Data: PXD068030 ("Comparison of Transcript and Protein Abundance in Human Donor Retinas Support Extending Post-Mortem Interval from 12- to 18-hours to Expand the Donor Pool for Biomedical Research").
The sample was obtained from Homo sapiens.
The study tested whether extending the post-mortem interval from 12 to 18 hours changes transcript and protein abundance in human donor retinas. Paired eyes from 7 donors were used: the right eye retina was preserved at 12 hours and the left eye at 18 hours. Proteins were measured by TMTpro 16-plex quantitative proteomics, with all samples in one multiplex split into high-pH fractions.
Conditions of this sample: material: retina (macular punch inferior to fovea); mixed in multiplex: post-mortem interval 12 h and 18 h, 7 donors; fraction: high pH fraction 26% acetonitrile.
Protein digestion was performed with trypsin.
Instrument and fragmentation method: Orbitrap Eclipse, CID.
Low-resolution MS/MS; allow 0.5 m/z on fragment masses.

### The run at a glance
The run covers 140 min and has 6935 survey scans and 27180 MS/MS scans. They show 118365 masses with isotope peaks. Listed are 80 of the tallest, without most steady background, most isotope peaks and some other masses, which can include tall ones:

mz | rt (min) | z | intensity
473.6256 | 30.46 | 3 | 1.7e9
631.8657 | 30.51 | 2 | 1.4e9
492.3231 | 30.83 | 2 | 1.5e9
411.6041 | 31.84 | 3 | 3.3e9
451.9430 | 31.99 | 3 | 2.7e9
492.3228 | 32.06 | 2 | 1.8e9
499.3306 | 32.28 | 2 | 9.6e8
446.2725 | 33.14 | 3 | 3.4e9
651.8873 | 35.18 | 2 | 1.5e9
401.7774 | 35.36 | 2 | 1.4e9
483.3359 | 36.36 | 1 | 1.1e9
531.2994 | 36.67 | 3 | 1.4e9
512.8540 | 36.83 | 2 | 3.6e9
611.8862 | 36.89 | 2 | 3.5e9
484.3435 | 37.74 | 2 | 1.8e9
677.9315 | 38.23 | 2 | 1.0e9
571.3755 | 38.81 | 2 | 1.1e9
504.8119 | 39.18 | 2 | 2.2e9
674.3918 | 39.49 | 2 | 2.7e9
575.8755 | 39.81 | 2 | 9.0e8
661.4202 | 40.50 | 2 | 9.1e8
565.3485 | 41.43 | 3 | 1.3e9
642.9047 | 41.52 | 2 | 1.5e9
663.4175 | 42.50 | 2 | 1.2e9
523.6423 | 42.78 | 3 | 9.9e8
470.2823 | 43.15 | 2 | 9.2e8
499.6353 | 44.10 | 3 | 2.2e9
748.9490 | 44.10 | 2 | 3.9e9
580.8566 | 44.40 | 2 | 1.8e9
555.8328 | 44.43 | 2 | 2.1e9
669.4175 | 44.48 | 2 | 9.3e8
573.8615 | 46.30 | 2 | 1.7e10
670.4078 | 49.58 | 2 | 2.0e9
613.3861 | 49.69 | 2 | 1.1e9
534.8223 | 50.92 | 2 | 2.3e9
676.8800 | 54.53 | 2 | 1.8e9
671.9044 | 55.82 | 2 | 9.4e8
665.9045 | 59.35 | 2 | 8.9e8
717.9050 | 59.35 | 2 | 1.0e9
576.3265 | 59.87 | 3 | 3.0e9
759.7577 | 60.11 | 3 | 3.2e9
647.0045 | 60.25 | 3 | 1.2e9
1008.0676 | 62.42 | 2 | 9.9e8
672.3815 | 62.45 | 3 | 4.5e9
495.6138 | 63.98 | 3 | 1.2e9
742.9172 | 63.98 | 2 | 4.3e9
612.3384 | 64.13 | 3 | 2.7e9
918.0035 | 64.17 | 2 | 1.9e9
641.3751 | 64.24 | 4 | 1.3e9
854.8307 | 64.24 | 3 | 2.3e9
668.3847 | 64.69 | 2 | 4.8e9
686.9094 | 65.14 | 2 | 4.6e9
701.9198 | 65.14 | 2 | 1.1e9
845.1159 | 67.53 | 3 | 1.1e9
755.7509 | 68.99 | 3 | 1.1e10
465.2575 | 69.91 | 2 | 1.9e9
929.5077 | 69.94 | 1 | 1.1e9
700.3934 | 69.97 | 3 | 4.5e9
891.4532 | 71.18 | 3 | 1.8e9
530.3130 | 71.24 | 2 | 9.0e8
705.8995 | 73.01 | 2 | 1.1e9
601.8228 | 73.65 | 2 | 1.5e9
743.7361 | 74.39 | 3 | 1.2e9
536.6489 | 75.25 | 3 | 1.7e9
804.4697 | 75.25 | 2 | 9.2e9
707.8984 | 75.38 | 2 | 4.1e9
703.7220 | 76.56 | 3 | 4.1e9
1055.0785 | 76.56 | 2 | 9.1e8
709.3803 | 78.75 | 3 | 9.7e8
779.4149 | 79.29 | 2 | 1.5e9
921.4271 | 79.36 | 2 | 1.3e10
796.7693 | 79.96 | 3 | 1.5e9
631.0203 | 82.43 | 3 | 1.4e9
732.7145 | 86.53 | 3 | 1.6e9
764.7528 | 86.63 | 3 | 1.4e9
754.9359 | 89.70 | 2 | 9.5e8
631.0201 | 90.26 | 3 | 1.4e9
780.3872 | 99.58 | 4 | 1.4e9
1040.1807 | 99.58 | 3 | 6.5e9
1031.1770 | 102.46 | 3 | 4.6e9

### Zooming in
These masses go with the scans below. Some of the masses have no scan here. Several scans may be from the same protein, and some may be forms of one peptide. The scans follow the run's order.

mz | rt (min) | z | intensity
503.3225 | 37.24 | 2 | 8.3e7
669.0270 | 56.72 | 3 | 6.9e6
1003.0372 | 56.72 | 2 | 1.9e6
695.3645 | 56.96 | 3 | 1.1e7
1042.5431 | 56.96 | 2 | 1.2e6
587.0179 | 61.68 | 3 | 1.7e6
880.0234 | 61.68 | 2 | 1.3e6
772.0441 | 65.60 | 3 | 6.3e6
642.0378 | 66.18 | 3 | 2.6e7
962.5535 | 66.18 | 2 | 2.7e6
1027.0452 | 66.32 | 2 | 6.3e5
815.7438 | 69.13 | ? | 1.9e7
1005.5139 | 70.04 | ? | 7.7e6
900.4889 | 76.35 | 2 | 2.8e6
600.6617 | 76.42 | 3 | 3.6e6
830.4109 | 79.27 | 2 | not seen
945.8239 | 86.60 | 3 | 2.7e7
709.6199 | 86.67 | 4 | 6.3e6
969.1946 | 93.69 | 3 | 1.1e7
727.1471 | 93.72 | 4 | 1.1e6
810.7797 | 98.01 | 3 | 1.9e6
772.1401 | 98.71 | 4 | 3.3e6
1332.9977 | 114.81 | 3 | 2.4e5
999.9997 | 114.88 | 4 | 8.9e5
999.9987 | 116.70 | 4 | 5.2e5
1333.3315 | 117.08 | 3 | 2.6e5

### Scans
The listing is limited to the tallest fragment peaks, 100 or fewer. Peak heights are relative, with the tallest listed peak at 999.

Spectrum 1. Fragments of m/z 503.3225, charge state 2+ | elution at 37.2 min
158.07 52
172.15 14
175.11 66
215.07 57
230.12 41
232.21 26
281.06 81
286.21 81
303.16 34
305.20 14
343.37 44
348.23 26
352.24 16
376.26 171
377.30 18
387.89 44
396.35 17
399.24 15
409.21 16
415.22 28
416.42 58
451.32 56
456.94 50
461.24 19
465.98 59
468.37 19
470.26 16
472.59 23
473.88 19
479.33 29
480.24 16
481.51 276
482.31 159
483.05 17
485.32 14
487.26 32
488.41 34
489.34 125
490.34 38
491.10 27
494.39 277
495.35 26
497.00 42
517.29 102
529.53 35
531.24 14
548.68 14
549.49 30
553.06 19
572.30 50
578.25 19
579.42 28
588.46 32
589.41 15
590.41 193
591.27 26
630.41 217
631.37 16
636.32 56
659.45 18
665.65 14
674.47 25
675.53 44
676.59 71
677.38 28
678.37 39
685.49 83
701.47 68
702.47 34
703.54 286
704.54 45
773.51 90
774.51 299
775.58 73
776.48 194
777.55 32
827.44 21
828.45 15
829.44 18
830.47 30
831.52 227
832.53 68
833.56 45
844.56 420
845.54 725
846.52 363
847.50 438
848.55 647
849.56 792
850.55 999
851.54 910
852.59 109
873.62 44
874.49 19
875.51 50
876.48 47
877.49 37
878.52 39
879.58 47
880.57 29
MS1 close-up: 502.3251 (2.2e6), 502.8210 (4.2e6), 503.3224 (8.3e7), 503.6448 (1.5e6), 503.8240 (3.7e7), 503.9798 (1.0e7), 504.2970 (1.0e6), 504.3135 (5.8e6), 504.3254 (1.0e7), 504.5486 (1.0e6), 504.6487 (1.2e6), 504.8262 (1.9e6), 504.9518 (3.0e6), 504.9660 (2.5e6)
Interpreted peaks:
* 158.07 = y1-NH3
* 175.11 = y1
* 232.21 = y2
* 286.21 = y3-NH3
* 303.16 = y3
* 348.23 = a1
* 376.26 = b1
* 377.30 = b1 13C
* 489.34 = b2
* 490.34 = b2 13C
* 494.39 = precursor-H2O(2+)
* 517.29 = y5
* 572.30 = b3-H2O
* 590.41 = b3
* 591.27 = b3 13C
* 630.41 = y6
* 631.37 = y6 13C
* 675.53 = a4
* 685.49 = b4-H2O
* 703.54 = b4
* 704.54 = b4 13C
* 774.51 = b5
* 775.58 = b5 13C
* 831.52 = b6
* 832.53 = b6 13C
Possible peptides:
1. [TMTpro]-AITIAGR 0.99

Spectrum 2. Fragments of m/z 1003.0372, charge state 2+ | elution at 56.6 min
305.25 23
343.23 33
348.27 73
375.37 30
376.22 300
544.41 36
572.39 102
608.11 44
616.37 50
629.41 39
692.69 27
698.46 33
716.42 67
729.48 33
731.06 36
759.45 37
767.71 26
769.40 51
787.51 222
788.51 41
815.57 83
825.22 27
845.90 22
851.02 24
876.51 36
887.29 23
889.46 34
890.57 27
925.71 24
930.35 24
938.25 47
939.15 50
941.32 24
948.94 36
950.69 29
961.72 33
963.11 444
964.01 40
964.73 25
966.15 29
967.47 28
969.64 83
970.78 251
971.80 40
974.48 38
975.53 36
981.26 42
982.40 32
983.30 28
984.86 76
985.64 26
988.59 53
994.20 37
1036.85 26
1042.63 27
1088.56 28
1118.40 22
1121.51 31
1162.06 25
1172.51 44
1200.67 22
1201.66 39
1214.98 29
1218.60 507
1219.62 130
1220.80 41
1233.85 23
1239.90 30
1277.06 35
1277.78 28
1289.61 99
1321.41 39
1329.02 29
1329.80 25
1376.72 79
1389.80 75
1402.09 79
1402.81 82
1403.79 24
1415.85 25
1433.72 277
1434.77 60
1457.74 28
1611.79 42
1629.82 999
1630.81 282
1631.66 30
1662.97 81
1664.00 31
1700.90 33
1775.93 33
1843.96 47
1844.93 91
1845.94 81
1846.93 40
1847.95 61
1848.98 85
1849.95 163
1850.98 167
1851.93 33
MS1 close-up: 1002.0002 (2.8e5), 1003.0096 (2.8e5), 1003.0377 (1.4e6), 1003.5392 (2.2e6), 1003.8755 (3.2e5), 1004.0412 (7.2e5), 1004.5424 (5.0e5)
Interpreted peaks:
* 343.23 = y3
* 348.27 = a1
* 376.22 = b1
* 544.41 = a3
* 572.39 = b3
* 616.37 = y6
* 629.41 = b4
* 698.46 = b5-H2O
* 716.42 = b5
* 729.48 = y7
* 759.45 = a6
* 769.40 = b6-H2O
* 787.51 = b6
* 788.51 = b6 13C
* 815.57 = y17(2+)
* 876.51 = y8
* 1042.63 = b9
* 1121.51 = y11
* 1200.67 = y12-H2O
* 1201.66 = y12-NH3
* 1218.60 = y12
* 1219.62 = y12 13C
* 1289.61 = y13
* 1376.72 = y14
* 1389.80 = b12
* 1433.72 = y15
* 1434.77 = y15 13C
* 1611.79 = y17-H2O
* 1629.82 = y17
* 1630.81 = y17 13C
* 1662.97 = b15
* 1664.00 = b15 13C
Possible peptides:
1. [TMTpro]-APVGSAPGTSFLGSEPAR 0.99

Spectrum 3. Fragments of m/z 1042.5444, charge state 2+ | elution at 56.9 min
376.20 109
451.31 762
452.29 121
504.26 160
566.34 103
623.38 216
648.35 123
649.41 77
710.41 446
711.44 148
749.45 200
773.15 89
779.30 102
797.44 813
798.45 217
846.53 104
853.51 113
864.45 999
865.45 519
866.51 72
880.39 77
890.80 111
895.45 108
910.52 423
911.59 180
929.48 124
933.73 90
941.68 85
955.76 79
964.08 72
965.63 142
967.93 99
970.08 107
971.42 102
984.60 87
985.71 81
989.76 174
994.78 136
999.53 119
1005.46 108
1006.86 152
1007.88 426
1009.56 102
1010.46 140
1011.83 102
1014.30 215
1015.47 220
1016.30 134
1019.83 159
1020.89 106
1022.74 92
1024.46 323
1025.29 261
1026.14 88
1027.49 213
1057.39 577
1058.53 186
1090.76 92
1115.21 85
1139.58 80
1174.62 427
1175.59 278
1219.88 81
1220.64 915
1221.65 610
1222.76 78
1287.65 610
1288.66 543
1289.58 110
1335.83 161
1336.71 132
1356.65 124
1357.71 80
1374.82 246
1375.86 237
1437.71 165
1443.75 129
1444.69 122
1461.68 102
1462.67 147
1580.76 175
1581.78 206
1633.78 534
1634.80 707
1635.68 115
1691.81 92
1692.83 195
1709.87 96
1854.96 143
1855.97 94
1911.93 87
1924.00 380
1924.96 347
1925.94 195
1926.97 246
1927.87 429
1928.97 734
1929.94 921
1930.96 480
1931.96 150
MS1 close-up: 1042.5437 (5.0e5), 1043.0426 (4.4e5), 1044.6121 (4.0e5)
Interpreted peaks:
* 376.20 = b1
* 451.31 = y1
* 452.29 = y1 13C
* 504.26 = b2
* 566.34 = y2
* 623.38 = y3
* 648.35 = b4
* 710.41 = y4
* 711.44 = y4 13C
* 749.45 = b5
* 797.44 = y5
* 798.45 = y5 13C
* 846.53 = b6-H2O
* 864.45 = b6
* 865.45 = b6 13C
* 910.52 = y6
* 911.59 = y6 13C
* 999.53 = a7
* 1009.56 = b7-H2O
* 1010.46 = b7-NH3
* 1027.49 = b7
* 1057.39 = y7
* 1058.53 = y7 13C
* 1174.62 = b8
* 1175.59 = b8 13C
* 1220.64 = y8
* 1221.65 = y8 13C
* 1287.65 = b9
* 1288.66 = b9 13C
* 1356.65 = b10-H2O
* 1374.82 = b10
* 1375.86 = b10 13C
* 1443.75 = b11-H2O
* 1461.68 = b11
* 1580.76 = y12
* 1581.78 = y12 13C
* 1633.78 = b13
* 1691.81 = y13-NH3
Possible peptides:
1. [TMTpro]-AQGSTDYFLSSGDK[TMTpro] 0.99

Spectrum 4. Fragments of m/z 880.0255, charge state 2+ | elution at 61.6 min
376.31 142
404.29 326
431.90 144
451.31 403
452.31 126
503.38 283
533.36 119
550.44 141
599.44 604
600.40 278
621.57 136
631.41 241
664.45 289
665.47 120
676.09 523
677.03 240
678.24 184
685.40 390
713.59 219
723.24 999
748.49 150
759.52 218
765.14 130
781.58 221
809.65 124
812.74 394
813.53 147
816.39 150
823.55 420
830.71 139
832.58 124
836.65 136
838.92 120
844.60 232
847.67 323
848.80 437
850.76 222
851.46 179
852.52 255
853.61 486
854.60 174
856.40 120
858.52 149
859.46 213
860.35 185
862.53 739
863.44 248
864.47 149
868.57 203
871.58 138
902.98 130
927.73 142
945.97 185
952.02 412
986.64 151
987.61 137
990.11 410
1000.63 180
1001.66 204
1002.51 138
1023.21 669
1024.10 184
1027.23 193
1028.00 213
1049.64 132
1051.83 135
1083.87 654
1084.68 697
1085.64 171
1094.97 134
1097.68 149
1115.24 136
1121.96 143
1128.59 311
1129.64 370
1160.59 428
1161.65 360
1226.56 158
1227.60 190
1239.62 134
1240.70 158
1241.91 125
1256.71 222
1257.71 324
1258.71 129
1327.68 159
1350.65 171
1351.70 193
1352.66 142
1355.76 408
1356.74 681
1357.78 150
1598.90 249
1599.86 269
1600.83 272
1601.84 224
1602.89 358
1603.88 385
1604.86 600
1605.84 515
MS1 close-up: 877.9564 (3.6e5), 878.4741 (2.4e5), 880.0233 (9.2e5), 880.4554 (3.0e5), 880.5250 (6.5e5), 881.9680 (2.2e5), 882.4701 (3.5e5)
Interpreted peaks:
* 376.31 = a1
* 404.29 = b1
* 503.38 = b2
* 599.44 = y5
* 600.40 = y5 13C
* 631.41 = b3
* 759.52 = b5
* 832.58 = a6
* 1000.63 = y9
* 1128.59 = y11
* 1160.59 = b9
* 1161.65 = b9 13C
* 1256.71 = y12
* 1355.76 = y13
Possible peptides:
1. [TMTpro]-VVQGATQGDVLVLR 0.90

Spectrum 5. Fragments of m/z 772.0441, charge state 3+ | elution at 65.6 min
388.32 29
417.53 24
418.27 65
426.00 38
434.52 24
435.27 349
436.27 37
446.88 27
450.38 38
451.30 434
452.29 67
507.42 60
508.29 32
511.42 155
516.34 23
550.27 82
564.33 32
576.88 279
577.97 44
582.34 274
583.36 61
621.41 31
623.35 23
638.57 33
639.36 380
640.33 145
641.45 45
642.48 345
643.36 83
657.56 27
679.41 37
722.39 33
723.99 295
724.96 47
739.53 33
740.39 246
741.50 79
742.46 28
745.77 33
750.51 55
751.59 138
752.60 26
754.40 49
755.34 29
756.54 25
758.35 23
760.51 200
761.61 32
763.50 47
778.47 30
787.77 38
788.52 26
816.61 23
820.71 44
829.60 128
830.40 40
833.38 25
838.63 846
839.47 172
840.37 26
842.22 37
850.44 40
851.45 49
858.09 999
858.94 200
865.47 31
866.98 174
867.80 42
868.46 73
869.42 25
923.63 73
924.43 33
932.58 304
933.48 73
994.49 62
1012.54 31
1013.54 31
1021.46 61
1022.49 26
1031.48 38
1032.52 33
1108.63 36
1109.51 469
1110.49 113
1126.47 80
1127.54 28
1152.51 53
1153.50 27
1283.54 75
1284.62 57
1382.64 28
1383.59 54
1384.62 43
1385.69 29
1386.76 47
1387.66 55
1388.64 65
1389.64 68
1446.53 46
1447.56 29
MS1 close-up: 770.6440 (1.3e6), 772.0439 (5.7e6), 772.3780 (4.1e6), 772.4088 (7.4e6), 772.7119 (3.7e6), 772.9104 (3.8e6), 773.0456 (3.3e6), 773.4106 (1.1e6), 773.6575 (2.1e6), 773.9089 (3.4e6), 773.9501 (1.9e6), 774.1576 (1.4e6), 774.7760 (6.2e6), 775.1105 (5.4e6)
Interpreted peaks:
* 451.30 = y1
* 452.29 = y1 13C
* 511.42 = b6(2+)
* 576.88 = b7(2+)
* 582.34 = y2
* 583.36 = y2 13C
* 639.36 = y3
* 640.33 = y3 13C
* 642.48 = b8(2+)
* 723.99 = b9(2+)
* 740.39 = y4
* 741.50 = y4 13C
* 829.60 = b11-H2O(2+)
* 838.63 = b11(2+)
* 858.09 = b12-H2O(2+)
* 866.98 = b12(2+) or y12-H2O(2+)
* 868.46 = y5
* 869.42 = y5 13C
* 932.58 = b13(2+)
* 1013.54 = y6-H2O
* 1021.46 = b6
* 1022.49 = b6 13C
* 1031.48 = y6
* 1152.51 = b7
* 1153.50 = b7 13C
* 1283.54 = b8
* 1284.62 = b8 13C
* 1446.53 = b9
* 1447.56 = b9 13C
Possible peptides:
1. [TMTpro]-QMQEAEMMYQTGMK[TMTpro] 0.99

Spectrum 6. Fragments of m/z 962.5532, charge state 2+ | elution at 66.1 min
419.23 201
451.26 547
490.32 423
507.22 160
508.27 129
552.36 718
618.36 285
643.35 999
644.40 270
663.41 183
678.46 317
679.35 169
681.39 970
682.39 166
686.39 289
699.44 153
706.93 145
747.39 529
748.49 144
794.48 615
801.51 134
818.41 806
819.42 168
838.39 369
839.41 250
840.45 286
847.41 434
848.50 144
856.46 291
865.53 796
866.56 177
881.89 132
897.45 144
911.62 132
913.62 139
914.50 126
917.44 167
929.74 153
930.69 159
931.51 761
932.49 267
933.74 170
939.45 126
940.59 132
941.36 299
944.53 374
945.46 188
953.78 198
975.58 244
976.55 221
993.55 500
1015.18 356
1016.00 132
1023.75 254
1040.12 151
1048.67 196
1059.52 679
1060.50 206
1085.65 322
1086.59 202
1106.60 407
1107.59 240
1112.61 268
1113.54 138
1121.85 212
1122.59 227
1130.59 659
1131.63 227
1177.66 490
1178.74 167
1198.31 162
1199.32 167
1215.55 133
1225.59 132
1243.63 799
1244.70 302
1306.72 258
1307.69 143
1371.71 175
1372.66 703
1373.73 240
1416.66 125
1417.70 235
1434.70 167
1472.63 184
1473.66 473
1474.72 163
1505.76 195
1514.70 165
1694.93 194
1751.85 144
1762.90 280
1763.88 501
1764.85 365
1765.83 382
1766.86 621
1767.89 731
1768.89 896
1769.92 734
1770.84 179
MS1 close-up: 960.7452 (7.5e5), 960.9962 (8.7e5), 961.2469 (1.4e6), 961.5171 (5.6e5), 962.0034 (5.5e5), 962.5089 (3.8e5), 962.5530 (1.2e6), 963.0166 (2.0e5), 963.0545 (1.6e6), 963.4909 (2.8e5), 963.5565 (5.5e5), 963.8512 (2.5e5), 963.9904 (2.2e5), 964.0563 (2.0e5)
Interpreted peaks:
* 419.23 = b1
* 451.26 = y1
* 490.32 = b2
* 552.36 = y2
* 618.36 = b3
* 663.41 = y3-H2O
* 681.39 = y3
* 682.39 = y3 13C
* 747.39 = b4
* 748.49 = b4 13C
* 794.48 = y4
* 818.41 = b5
* 819.42 = b5 13C
* 865.53 = y5
* 866.56 = y5 13C
* 931.51 = b6
* 932.49 = b6 13C
* 953.78 = precursor-H2O(2+)
* 975.58 = y6-H2O
* 993.55 = y6
* 1059.52 = b7
* 1060.50 = b7 13C
* 1106.60 = y7
* 1107.59 = y7 13C
* 1112.61 = b8-H2O
* 1130.59 = b8
* 1131.63 = b8 13C
* 1177.66 = y8
* 1178.74 = y8 13C
* 1225.59 = b9-H2O
* 1243.63 = b9
* 1244.70 = b9 13C
* 1306.72 = y9
* 1307.69 = y9 13C
* 1372.66 = b10
* 1373.73 = b10 13C
* 1434.70 = y10
* 1473.66 = b11
* 1474.72 = b11 13C
* 1505.76 = y11
Possible peptides:
1. [TMTpro]-NAQEALQAIETK[TMTpro] 0.99

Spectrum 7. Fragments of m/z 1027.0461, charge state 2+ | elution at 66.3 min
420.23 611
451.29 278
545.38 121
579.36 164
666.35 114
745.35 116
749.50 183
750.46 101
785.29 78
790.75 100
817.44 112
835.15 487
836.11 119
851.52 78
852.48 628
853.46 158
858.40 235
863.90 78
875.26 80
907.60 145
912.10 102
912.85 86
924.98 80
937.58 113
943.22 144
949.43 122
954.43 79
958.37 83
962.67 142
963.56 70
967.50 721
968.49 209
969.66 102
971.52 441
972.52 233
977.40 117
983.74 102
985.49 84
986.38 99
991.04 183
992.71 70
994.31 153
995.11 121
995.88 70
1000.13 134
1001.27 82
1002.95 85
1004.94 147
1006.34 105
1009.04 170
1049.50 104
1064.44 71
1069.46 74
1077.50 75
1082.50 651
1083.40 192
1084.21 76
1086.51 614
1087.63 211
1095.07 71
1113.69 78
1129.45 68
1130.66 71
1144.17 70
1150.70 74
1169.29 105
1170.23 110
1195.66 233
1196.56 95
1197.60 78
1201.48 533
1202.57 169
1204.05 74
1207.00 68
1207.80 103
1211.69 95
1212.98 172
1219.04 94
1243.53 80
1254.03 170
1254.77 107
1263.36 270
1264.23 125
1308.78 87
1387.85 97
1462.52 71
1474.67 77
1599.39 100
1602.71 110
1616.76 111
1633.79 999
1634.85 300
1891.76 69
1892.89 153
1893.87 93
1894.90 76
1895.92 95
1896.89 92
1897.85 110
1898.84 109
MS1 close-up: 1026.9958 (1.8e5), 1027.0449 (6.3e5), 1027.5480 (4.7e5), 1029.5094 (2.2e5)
Interpreted peaks:
* 420.23 = b1
* 451.29 = y1
* 579.36 = y2
* 666.35 = y3
* 745.35 = b4
* 817.44 = y11(2+)
* 852.48 = y4
* 853.46 = y4 13C
* 858.40 = b5
* 954.43 = b6-NH3
* 967.50 = y5
* 968.49 = y5 13C
* 971.52 = b6
* 972.52 = b6 13C
* 1064.44 = y6-H2O
* 1069.46 = b7-NH3
* 1082.50 = y6
* 1083.40 = y6 13C
* 1086.51 = b7
* 1087.63 = b7 13C
* 1195.66 = y7
* 1196.56 = y7 13C
* 1201.48 = b8
* 1202.57 = b8 13C
* 1308.78 = y8
* 1474.67 = b10
* 1602.71 = b11
* 1616.76 = y11-NH3
* 1633.79 = y11
* 1634.85 = y11 13C
Possible peptides:
1. [TMTpro]-DPNNLLN[Deamidated]DWSQK[TMTpro] 0.99

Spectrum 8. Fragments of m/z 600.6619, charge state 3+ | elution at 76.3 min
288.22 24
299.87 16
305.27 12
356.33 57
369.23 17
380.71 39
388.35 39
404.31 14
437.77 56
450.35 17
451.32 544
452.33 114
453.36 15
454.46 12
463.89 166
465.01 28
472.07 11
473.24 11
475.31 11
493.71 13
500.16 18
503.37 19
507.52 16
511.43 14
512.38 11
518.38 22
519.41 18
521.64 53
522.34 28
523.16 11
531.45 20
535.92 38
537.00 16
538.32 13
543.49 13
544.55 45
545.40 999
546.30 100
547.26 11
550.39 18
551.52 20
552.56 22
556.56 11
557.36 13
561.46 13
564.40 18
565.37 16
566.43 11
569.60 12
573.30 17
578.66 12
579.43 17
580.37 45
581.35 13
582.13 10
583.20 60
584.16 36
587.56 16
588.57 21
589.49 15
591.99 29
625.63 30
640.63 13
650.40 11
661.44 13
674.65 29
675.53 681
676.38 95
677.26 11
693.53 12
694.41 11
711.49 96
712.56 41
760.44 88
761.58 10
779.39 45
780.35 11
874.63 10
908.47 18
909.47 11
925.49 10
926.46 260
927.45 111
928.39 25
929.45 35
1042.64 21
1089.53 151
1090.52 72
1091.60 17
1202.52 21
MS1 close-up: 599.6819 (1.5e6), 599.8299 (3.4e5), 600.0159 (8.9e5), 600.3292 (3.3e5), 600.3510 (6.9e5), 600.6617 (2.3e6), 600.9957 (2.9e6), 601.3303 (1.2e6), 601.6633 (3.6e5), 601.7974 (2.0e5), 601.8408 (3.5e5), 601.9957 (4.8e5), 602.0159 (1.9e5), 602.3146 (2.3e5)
Interpreted peaks:
* 356.33 = y3(2+)
* 437.77 = y4(2+)
* 451.32 = y1
* 452.33 = y1 13C
* 463.89 = b5(2+)
* 545.40 = b6(2+)
* 580.37 = y2-H2O
* 581.35 = y2-H2O 13C
* 675.53 = b8(2+)
* 711.49 = y3
* 712.56 = y3 13C
* 779.39 = b4
* 780.35 = b4 13C
* 926.46 = b5
* 927.45 = b5 13C
* 1089.53 = b6
* 1090.52 = b6 13C
* 1202.52 = b7
Possible peptides:
1. [TMTpro]-SEEEFYLFK[TMTpro] 0.99

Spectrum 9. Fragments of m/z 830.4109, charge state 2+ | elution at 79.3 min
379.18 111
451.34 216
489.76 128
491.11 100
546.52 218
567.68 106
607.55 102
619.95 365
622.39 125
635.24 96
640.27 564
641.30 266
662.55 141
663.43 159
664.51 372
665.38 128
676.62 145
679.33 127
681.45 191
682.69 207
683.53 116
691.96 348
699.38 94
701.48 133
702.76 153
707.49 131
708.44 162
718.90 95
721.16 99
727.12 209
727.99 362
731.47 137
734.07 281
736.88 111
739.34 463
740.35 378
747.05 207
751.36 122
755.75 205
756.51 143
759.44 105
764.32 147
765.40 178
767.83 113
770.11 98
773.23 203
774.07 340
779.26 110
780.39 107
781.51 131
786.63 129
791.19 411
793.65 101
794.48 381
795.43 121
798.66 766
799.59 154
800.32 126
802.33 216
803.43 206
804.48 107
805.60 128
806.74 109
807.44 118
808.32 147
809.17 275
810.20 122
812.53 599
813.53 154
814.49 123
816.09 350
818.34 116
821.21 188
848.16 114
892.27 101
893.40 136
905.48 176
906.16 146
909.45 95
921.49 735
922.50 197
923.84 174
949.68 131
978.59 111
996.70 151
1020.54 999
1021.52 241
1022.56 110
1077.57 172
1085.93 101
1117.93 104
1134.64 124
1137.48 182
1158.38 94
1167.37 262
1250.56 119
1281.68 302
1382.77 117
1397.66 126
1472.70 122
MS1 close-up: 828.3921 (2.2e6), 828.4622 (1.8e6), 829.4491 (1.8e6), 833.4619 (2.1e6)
Interpreted peaks:
* 379.18 = y3
* 640.27 = y6
* 641.30 = y6 13C
* 739.34 = y7
* 751.36 = b4
* 808.32 = b5
* 909.45 = y9
* 921.49 = b6
* 922.50 = b6 13C
* 1020.54 = b7
* 1021.52 = b7 13C
* 1077.57 = b8
* 1134.64 = b9
* 1137.48 = y11-NH3
* 1250.56 = y12-H2O
* 1281.68 = b10
* 1382.77 = b11
Possible peptides:
1. [TMTpro]-SNNMGIVGGFTQM 0.99

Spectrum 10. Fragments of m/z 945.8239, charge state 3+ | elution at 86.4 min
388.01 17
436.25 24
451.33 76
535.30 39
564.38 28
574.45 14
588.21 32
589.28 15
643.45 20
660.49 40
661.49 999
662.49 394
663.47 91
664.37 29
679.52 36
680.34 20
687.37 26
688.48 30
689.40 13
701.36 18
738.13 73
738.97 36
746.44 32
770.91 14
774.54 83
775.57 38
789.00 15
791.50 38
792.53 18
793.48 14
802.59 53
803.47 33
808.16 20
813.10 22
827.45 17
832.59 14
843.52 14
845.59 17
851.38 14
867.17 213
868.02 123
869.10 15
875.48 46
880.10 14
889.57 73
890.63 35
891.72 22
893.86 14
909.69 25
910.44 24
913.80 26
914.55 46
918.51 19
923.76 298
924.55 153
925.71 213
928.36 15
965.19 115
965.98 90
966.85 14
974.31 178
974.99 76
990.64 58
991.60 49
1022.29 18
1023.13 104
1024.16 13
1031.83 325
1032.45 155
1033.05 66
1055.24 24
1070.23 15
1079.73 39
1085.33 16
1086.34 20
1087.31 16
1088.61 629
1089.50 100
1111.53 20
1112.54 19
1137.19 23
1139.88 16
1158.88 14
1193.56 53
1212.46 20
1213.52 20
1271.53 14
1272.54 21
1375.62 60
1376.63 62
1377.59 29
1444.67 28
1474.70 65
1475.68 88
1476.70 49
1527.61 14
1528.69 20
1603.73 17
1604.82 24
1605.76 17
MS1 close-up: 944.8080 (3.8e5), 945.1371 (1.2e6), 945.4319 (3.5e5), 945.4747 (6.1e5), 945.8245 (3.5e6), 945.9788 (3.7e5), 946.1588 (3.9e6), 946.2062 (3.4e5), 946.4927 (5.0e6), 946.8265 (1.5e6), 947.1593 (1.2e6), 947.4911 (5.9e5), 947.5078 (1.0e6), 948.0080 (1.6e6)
Interpreted peaks:
* 436.25 = b1
* 451.33 = y1
* 535.30 = b2
* 564.38 = y2
* 643.45 = y3-H2O
* 661.49 = y3
* 662.49 = y3 13C
* 774.54 = y4
* 775.57 = y4 13C
* 791.50 = b4
* 792.53 = b4 13C
* 802.59 = b10(2+)
* 867.17 = b11(2+)
* 889.57 = y5
* 890.63 = y5 13C
* 914.55 = b12-H2O(2+)
* 923.76 = b12(2+)
* 965.19 = b13-H2O(2+)
* 974.31 = b13(2+)
* 990.64 = y6
* 1023.13 = y14(2+)
* 1031.83 = b14(2+)
* 1212.46 = b7
* 1375.62 = b8
* 1376.63 = b8 13C
* 1474.70 = b9
* 1603.73 = b10
Possible peptides:
1. [TMTpro]-MVQQC[Carbamidomethyl]C[Carbamidomethyl]TYVEEITDLPIK[TMTpro] 0.99

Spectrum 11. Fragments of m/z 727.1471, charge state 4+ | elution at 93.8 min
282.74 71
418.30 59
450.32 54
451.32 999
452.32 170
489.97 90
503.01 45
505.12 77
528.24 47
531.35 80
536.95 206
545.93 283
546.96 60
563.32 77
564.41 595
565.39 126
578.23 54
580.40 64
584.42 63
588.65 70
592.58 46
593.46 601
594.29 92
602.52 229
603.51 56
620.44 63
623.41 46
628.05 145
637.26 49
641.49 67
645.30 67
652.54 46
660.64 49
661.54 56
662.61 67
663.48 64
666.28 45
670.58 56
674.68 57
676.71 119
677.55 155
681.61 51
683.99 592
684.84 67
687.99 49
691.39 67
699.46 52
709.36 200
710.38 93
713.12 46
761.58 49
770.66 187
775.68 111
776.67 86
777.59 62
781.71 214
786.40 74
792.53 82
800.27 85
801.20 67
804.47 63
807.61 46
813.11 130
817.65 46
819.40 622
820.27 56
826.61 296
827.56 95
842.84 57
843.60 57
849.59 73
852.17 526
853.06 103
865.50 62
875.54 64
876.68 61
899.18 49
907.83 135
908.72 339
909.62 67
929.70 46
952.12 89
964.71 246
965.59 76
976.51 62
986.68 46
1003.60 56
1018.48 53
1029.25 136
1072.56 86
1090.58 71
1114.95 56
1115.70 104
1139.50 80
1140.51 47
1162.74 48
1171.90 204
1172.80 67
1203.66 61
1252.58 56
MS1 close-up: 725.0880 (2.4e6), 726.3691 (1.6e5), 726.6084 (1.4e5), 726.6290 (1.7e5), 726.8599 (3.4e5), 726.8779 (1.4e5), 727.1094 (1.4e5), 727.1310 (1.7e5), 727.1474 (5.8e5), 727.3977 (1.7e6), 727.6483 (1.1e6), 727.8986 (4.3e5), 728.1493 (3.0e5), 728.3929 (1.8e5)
Interpreted peaks:
* 418.30 = b1
* 451.32 = y1
* 452.32 = y1 13C
* 489.97 = y6(2+)
* 531.35 = b2
* 564.41 = y2
* 565.39 = y2 13C
* 602.52 = b8(2+)
* 628.05 = y8(2+)
* 645.30 = b3
* 677.55 = y3
* 683.99 = b9(2+)
* 770.66 = y11(2+)
* 826.61 = b12(2+)
* 849.59 = y5
* 852.17 = y12(2+)
* 875.54 = b5
* 907.83 = b13(2+)
* 908.72 = y13(2+)
* 952.12 = y14(2+)
* 964.71 = b14(2+)
* 1003.60 = b6
* 1029.25 = b15(2+)
* 1072.56 = b7-H2O
* 1090.58 = b7
* 1171.90 = b18(2+)
* 1203.66 = b8
Possible peptides:
1. [TMTpro]-IINDDQSLYADVYLEDGLIK[TMTpro] 0.99

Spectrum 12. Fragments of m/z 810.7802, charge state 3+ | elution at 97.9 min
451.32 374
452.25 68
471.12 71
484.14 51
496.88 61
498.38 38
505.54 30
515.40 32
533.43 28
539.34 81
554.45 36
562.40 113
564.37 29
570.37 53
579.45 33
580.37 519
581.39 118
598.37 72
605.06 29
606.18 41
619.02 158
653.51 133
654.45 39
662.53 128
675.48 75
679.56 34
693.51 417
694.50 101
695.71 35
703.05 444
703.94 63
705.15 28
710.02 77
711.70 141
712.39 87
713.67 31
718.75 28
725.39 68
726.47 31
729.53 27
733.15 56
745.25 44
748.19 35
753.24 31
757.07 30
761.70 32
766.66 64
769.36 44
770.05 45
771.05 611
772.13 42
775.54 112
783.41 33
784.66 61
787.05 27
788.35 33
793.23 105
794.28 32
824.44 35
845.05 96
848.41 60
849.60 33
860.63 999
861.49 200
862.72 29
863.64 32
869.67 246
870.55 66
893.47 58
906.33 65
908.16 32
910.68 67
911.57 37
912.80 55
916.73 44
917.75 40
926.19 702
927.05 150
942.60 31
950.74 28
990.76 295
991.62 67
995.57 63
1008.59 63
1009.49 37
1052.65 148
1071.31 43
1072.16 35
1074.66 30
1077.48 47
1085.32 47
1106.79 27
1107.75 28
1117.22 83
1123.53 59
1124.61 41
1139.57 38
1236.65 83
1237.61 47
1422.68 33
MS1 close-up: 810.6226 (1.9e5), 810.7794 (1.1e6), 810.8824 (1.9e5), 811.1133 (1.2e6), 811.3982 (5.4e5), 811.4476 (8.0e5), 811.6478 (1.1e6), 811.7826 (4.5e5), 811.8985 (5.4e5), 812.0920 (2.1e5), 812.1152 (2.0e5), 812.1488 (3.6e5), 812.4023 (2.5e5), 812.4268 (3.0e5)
Interpreted peaks:
* 451.32 = y1
* 452.25 = y1 13C
* 562.40 = y2-H2O or b7(2+)
* 580.37 = y2
* 581.39 = y2 13C
* 619.02 = b8(2+)
* 653.51 = b9-H2O(2+)
* 662.53 = b9(2+)
* 675.48 = y3-H2O
* 693.51 = y3
* 694.50 = y3 13C
* 703.05 = b10-H2O(2+)
* 711.70 = b10(2+)
* 848.41 = b5
* 860.63 = b13-H2O(2+)
* 869.67 = b13(2+)
* 926.19 = b14(2+)
* 990.76 = b15(2+)
* 995.57 = b6
* 1008.59 = y6
* 1009.49 = y6 13C
* 1107.75 = y7
* 1123.53 = b7
* 1124.61 = b7 13C
* 1236.65 = b8
* 1237.61 = b8 13C
* 1422.68 = b10
Possible peptides:
1. [TMTpro]-EEVADFQLSVDSLLEK[TMTpro] 0.99

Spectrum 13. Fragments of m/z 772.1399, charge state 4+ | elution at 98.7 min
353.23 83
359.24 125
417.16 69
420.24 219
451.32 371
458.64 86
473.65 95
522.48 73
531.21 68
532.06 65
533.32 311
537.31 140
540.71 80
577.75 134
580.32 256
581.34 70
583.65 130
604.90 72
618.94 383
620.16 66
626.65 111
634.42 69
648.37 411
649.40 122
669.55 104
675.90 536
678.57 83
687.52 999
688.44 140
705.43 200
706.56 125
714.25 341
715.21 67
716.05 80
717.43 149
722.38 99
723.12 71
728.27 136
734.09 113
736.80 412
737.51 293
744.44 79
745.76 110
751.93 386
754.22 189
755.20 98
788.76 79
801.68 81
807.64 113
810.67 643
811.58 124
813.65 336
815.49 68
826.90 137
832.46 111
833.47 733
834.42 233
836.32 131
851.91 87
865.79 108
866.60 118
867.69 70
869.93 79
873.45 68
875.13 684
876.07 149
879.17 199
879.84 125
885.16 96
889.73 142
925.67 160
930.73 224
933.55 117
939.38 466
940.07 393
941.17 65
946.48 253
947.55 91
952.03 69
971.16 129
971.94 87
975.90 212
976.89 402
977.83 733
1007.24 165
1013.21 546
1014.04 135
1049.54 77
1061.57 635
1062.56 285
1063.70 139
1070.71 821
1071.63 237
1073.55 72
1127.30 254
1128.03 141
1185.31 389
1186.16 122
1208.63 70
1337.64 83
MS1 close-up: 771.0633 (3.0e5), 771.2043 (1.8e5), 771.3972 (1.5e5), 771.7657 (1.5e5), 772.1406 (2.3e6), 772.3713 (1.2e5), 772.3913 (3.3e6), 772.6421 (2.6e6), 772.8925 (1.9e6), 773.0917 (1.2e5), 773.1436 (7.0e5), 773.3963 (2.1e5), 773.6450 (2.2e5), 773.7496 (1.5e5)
Interpreted peaks:
* 359.24 = y3(2+)
* 420.24 = b1
* 451.32 = y1
* 533.32 = b2
* 537.31 = y6(2+)
* 580.32 = y2
* 581.34 = y2 13C
* 618.94 = y7(2+)
* 648.37 = b3
* 649.40 = b3 13C
* 675.90 = y13(3+)
* 687.52 = y8(2+)
* 705.43 = b4
* 714.25 = y14(3+)
* 717.43 = y3
* 734.09 = b10(2+)
* 751.93 = y15(3+)
* 807.64 = b11(2+)
* 810.67 = y10(2+)
* 813.65 = y17(3+)
* 832.46 = y4
* 833.47 = b5
* 834.42 = b5 13C
* 875.13 = y11(2+)
* 925.67 = b13(2+)
* 939.38 = y12(2+)
* 946.48 = b6
* 947.55 = b6 13C
* 1007.24 = b14(2+)
* 1013.21 = y13(2+)
* 1061.57 = b7
* 1062.56 = b7 13C
* 1070.71 = y14(2+)
* 1073.55 = y6
* 1127.30 = y15(2+)
* 1128.03 = b16(2+)
* 1185.31 = b17(2+)
* 1208.63 = b8
* 1337.64 = b9
Possible peptides:
1. [TMTpro]-DLDGQLDFEEFVHYLQDHEK[TMTpro] 0.99

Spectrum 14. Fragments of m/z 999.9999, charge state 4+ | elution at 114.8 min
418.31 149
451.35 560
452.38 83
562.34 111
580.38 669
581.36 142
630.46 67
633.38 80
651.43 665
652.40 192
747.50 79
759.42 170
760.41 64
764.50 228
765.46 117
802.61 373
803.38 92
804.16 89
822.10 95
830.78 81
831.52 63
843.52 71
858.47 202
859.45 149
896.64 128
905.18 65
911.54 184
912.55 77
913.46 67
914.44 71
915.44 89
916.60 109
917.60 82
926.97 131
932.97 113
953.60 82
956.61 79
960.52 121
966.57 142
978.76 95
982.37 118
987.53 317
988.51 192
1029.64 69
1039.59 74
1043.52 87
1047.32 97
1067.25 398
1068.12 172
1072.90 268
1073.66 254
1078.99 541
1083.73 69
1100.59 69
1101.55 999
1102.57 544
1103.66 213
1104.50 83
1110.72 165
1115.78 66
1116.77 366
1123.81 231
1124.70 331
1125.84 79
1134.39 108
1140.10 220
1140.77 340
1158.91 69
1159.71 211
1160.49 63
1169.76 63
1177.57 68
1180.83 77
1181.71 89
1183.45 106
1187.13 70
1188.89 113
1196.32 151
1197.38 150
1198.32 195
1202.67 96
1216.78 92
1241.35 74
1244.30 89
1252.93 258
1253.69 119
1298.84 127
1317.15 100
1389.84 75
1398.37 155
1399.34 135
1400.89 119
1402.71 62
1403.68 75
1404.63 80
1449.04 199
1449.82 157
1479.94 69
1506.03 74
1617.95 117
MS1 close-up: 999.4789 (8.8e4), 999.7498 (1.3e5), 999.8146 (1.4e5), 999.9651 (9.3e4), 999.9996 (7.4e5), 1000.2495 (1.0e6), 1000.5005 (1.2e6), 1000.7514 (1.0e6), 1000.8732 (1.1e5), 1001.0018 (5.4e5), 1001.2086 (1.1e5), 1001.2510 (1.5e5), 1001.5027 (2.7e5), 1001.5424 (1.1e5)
Interpreted peaks:
* 418.31 = b1
* 451.35 = y1
* 452.38 = y1 13C
* 562.34 = y2-H2O
* 580.38 = y2
* 581.36 = y2 13C
* 630.46 = b3
* 633.38 = y3-H2O
* 651.43 = y3
* 652.40 = y3 13C
* 759.42 = b4
* 760.41 = b4 13C
* 764.50 = y4
* 765.46 = y4 13C
* 802.61 = b12(2+)
* 858.47 = b5
* 896.64 = b14(2+)
* 911.54 = y5
* 912.55 = y5 13C
* 987.53 = b6
* 988.51 = b6 13C
* 1039.59 = y6
* 1047.32 = y14(2+)
* 1101.55 = b7
* 1102.57 = b7 13C
* 1187.13 = b19-H2O(2+)
* 1196.32 = b19(2+)
* 1202.67 = y7
* 1241.35 = y18(2+)
* 1252.93 = b20(2+)
* 1398.37 = b22(2+)
* 1402.71 = b10
* 1449.04 = y22(2+)
* 1479.94 = b23(2+)
* 1506.03 = y23(2+)
Possible peptides:
1. [TMTpro]-LPDEVENPGM[Oxidation]NSGMLEEDLIQYYQFLAEK[TMTpro] 0.95

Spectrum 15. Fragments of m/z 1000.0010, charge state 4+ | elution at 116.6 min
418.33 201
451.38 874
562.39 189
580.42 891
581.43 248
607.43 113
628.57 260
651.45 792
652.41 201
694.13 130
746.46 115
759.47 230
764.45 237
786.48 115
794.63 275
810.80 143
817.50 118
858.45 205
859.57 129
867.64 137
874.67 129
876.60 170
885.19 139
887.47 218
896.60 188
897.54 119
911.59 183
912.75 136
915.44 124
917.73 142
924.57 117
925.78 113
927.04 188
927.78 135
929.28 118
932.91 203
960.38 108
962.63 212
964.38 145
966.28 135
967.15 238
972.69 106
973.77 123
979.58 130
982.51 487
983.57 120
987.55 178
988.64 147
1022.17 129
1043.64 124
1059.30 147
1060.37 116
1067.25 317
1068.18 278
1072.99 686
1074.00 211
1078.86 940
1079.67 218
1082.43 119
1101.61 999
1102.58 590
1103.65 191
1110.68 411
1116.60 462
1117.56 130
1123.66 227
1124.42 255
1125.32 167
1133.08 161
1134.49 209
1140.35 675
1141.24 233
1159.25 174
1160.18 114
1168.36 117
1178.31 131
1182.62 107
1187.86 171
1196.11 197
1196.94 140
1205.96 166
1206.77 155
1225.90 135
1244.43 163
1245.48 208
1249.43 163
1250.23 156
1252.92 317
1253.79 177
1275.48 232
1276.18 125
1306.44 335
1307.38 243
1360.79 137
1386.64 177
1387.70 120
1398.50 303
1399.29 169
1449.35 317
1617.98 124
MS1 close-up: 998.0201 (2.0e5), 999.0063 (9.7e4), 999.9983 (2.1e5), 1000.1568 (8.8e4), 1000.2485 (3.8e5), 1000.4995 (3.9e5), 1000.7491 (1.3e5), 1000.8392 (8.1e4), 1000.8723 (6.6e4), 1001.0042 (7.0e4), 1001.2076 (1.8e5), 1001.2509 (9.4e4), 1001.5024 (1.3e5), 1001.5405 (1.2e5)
The same precursor as scan 14, but 2 min later. A modification may sit on another residue here, which would move the fragments between the two sites. Shared peaks include scan 14's b19(2+), b20(2+), b22(2+), y1, y2, y3, y4 and y5.
Interpreted peaks:
* 418.33 = b1
* 451.38 = y1
* 562.39 = y2-H2O
* 580.42 = y2
* 581.43 = y2 13C
* 651.45 = y3
* 652.41 = y3 13C
* 759.47 = b4
* 764.45 = y4
* 858.45 = b5
* 859.57 = b5 13C
* 896.60 = b14(2+)
* 911.59 = y5
* 912.75 = y5 13C
* 982.51 = y13(2+)
* 987.55 = b6
* 1072.99 = b17-H2O(2+)
* 1101.61 = b7
* 1102.58 = b7 13C
* 1196.11 = b19(2+)
* 1249.43 = y18(2+)
* 1252.92 = b20(2+)
* 1306.44 = y19(2+)
* 1386.64 = b10
* 1387.70 = b10 13C
* 1398.50 = b22(2+)
Possible peptides:
1. [TMTpro]-LPDEVENPGMNSGM[Oxidation]LEEDLIQYYQFLAEK[TMTpro] 0.90
2. [TMTpro]-LPDEVENPGM[Oxidation]NSGMLEEDLIQYYQFLAEK[TMTpro] 0.10

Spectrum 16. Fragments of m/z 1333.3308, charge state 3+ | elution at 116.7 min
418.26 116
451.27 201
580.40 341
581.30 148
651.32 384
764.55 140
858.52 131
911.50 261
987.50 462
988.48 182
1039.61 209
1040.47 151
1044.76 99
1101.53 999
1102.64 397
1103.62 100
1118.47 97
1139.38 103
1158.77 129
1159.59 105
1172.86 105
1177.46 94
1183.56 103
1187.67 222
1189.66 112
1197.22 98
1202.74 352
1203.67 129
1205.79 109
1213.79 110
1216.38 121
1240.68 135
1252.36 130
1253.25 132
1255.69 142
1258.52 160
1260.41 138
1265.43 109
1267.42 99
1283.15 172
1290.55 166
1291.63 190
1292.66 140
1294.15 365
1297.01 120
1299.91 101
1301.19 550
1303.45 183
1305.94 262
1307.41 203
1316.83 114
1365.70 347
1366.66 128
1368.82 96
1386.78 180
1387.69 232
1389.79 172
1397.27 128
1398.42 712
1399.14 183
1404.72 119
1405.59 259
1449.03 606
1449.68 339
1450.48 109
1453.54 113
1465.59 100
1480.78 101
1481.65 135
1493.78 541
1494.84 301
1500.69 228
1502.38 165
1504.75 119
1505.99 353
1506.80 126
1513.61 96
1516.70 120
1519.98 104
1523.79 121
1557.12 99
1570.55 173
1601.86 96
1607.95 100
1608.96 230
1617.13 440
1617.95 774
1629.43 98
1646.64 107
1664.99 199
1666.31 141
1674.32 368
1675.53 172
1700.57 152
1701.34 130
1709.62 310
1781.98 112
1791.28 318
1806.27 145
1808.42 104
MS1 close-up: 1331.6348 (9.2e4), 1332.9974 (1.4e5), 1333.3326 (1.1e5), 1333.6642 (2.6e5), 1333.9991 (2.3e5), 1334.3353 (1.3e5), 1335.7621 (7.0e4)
Interpreted peaks:
* 418.26 = b1
* 451.27 = y1
* 580.40 = y2
* 581.30 = y2 13C
* 651.32 = y3
* 764.55 = y4
* 858.52 = b5
* 911.50 = y5
* 987.50 = b6
* 988.48 = b6 13C
* 1039.61 = y6
* 1040.47 = y6 13C
* 1101.53 = b7
* 1102.64 = b7 13C
* 1202.74 = y7
* 1203.67 = y7 13C
* 1205.79 = y17(2+)
* 1255.69 = b9
* 1316.83 = b21(2+)
* 1365.70 = y8
* 1366.66 = y8 13C
* 1386.78 = b10
* 1398.42 = b22(2+)
* 1449.03 = y22(2+)
* 1493.78 = y9
* 1494.84 = y9 13C
* 1500.69 = b11
* 1505.99 = y23(2+)
* 1570.55 = y24(2+)
* 1617.13 = b25(2+)
* 1709.62 = b27(2+)
Possible peptides:
1. [TMTpro]-LPDEVENPGMNSGM[Oxidation]LEEDLIQYYQFLAEK[TMTpro] isolated at M+1 0.85
2. something else 0.15

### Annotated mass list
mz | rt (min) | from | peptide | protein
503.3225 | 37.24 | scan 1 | [TMTpro]-AITIAGR | CRMP1
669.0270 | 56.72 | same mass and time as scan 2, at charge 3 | [TMTpro]-APVGSAPGTSFLGSEPAR | PHYHD1
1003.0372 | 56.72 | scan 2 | [TMTpro]-APVGSAPGTSFLGSEPAR | PHYHD1
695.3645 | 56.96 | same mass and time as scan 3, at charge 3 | [TMTpro]-AQGSTDYFLSSGDK[TMTpro] | PHYHD1
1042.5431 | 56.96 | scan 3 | [TMTpro]-AQGSTDYFLSSGDK[TMTpro] | PHYHD1
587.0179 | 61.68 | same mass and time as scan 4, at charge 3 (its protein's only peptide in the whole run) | [TMTpro]-VVQGATQGDVLVLR | ABCA7 (rests on one peptide)
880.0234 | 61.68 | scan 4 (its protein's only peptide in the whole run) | [TMTpro]-VVQGATQGDVLVLR | ABCA7 (rests on one peptide)
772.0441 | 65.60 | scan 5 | [TMTpro]-QMQEAEMMYQTGMK[TMTpro] | SEL1L
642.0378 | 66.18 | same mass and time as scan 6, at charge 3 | [TMTpro]-NAQEALQAIETK[TMTpro] | XPOT
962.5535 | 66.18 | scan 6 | [TMTpro]-NAQEALQAIETK[TMTpro] | XPOT
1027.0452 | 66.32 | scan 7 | [TMTpro]-DPNNLLN[Deamidated]DWSQK[TMTpro] | PSMD12
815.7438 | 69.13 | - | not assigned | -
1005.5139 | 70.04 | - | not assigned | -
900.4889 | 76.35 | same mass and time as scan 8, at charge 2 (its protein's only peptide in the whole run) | [TMTpro]-SEEEFYLFK[TMTpro] | OPN1SW (rests on one peptide)
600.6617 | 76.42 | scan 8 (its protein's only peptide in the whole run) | [TMTpro]-SEEEFYLFK[TMTpro] | OPN1SW (rests on one peptide)
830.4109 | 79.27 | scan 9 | [TMTpro]-SNNMGIVGGFTQM | SLC25A25
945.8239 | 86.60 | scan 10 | [TMTpro]-MVQQC[Carbamidomethyl]C[Carbamidomethyl]TYVEEITDLPIK[TMTpro] | PSMD12
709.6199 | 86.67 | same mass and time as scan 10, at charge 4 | [TMTpro]-MVQQC[Carbamidomethyl]C[Carbamidomethyl]TYVEEITDLPIK[TMTpro] | PSMD12
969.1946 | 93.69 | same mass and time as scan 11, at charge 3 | [TMTpro]-IINDDQSLYADVYLEDGLIK[TMTpro] | CRMP1
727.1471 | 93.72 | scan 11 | [TMTpro]-IINDDQSLYADVYLEDGLIK[TMTpro] | CRMP1
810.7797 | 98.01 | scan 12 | [TMTpro]-EEVADFQLSVDSLLEK[TMTpro] | RARS2
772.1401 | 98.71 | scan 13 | [TMTpro]-DLDGQLDFEEFVHYLQDHEK[TMTpro] | SLC25A25
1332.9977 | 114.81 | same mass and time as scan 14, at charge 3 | [TMTpro]-LPDEVENPGM[Oxidation]NSGMLEEDLIQYYQFLAEK[TMTpro] | SEL1L
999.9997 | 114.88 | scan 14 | [TMTpro]-LPDEVENPGM[Oxidation]NSGMLEEDLIQYYQFLAEK[TMTpro] | SEL1L
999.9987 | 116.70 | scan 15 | [TMTpro]-LPDEVENPGMNSGM[Oxidation]LEEDLIQYYQFLAEK[TMTpro] (site uncertain) | SEL1L
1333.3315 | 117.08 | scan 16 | [TMTpro]-LPDEVENPGMNSGM[Oxidation]LEEDLIQYYQFLAEK[TMTpro] isolated at M+1 | SEL1L

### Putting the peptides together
- Scans 1 and 11: 2 peptides of Dihydropyrimidinase-related protein 1 (CRMP1, Q14194). These scans cover residues 24-43 and 239-245 of its 572 residues.
- Scans 2 and 3: 2 peptides of Phytanoyl-CoA dioxygenase domain-containing protein 1 (PHYHD1, Q5SRE7). These scans cover residues 63-76 and 205-222 of its 291 residues.
- Scans 5, 14, 15 and 16: 2 peptides of Protein sel-1 homolog 1 (SEL1L, Q9UBV2). These scans cover residues 179-192 and 342-370 of its 794 residues.
- Scans 7 and 10: 2 peptides of 26S proteasome non-ATPase regulatory subunit 12 (PSMD12, O00232). These scans cover residues 104-121 and 420-431 of its 456 residues.
- Scans 9 and 13: 2 peptides of Mitochondrial adenyl nucleotide antiporter SLC25A25 (SLC25A25, Q6KCM7). These scans cover residues 62-81 and 221-233 of its 469 residues.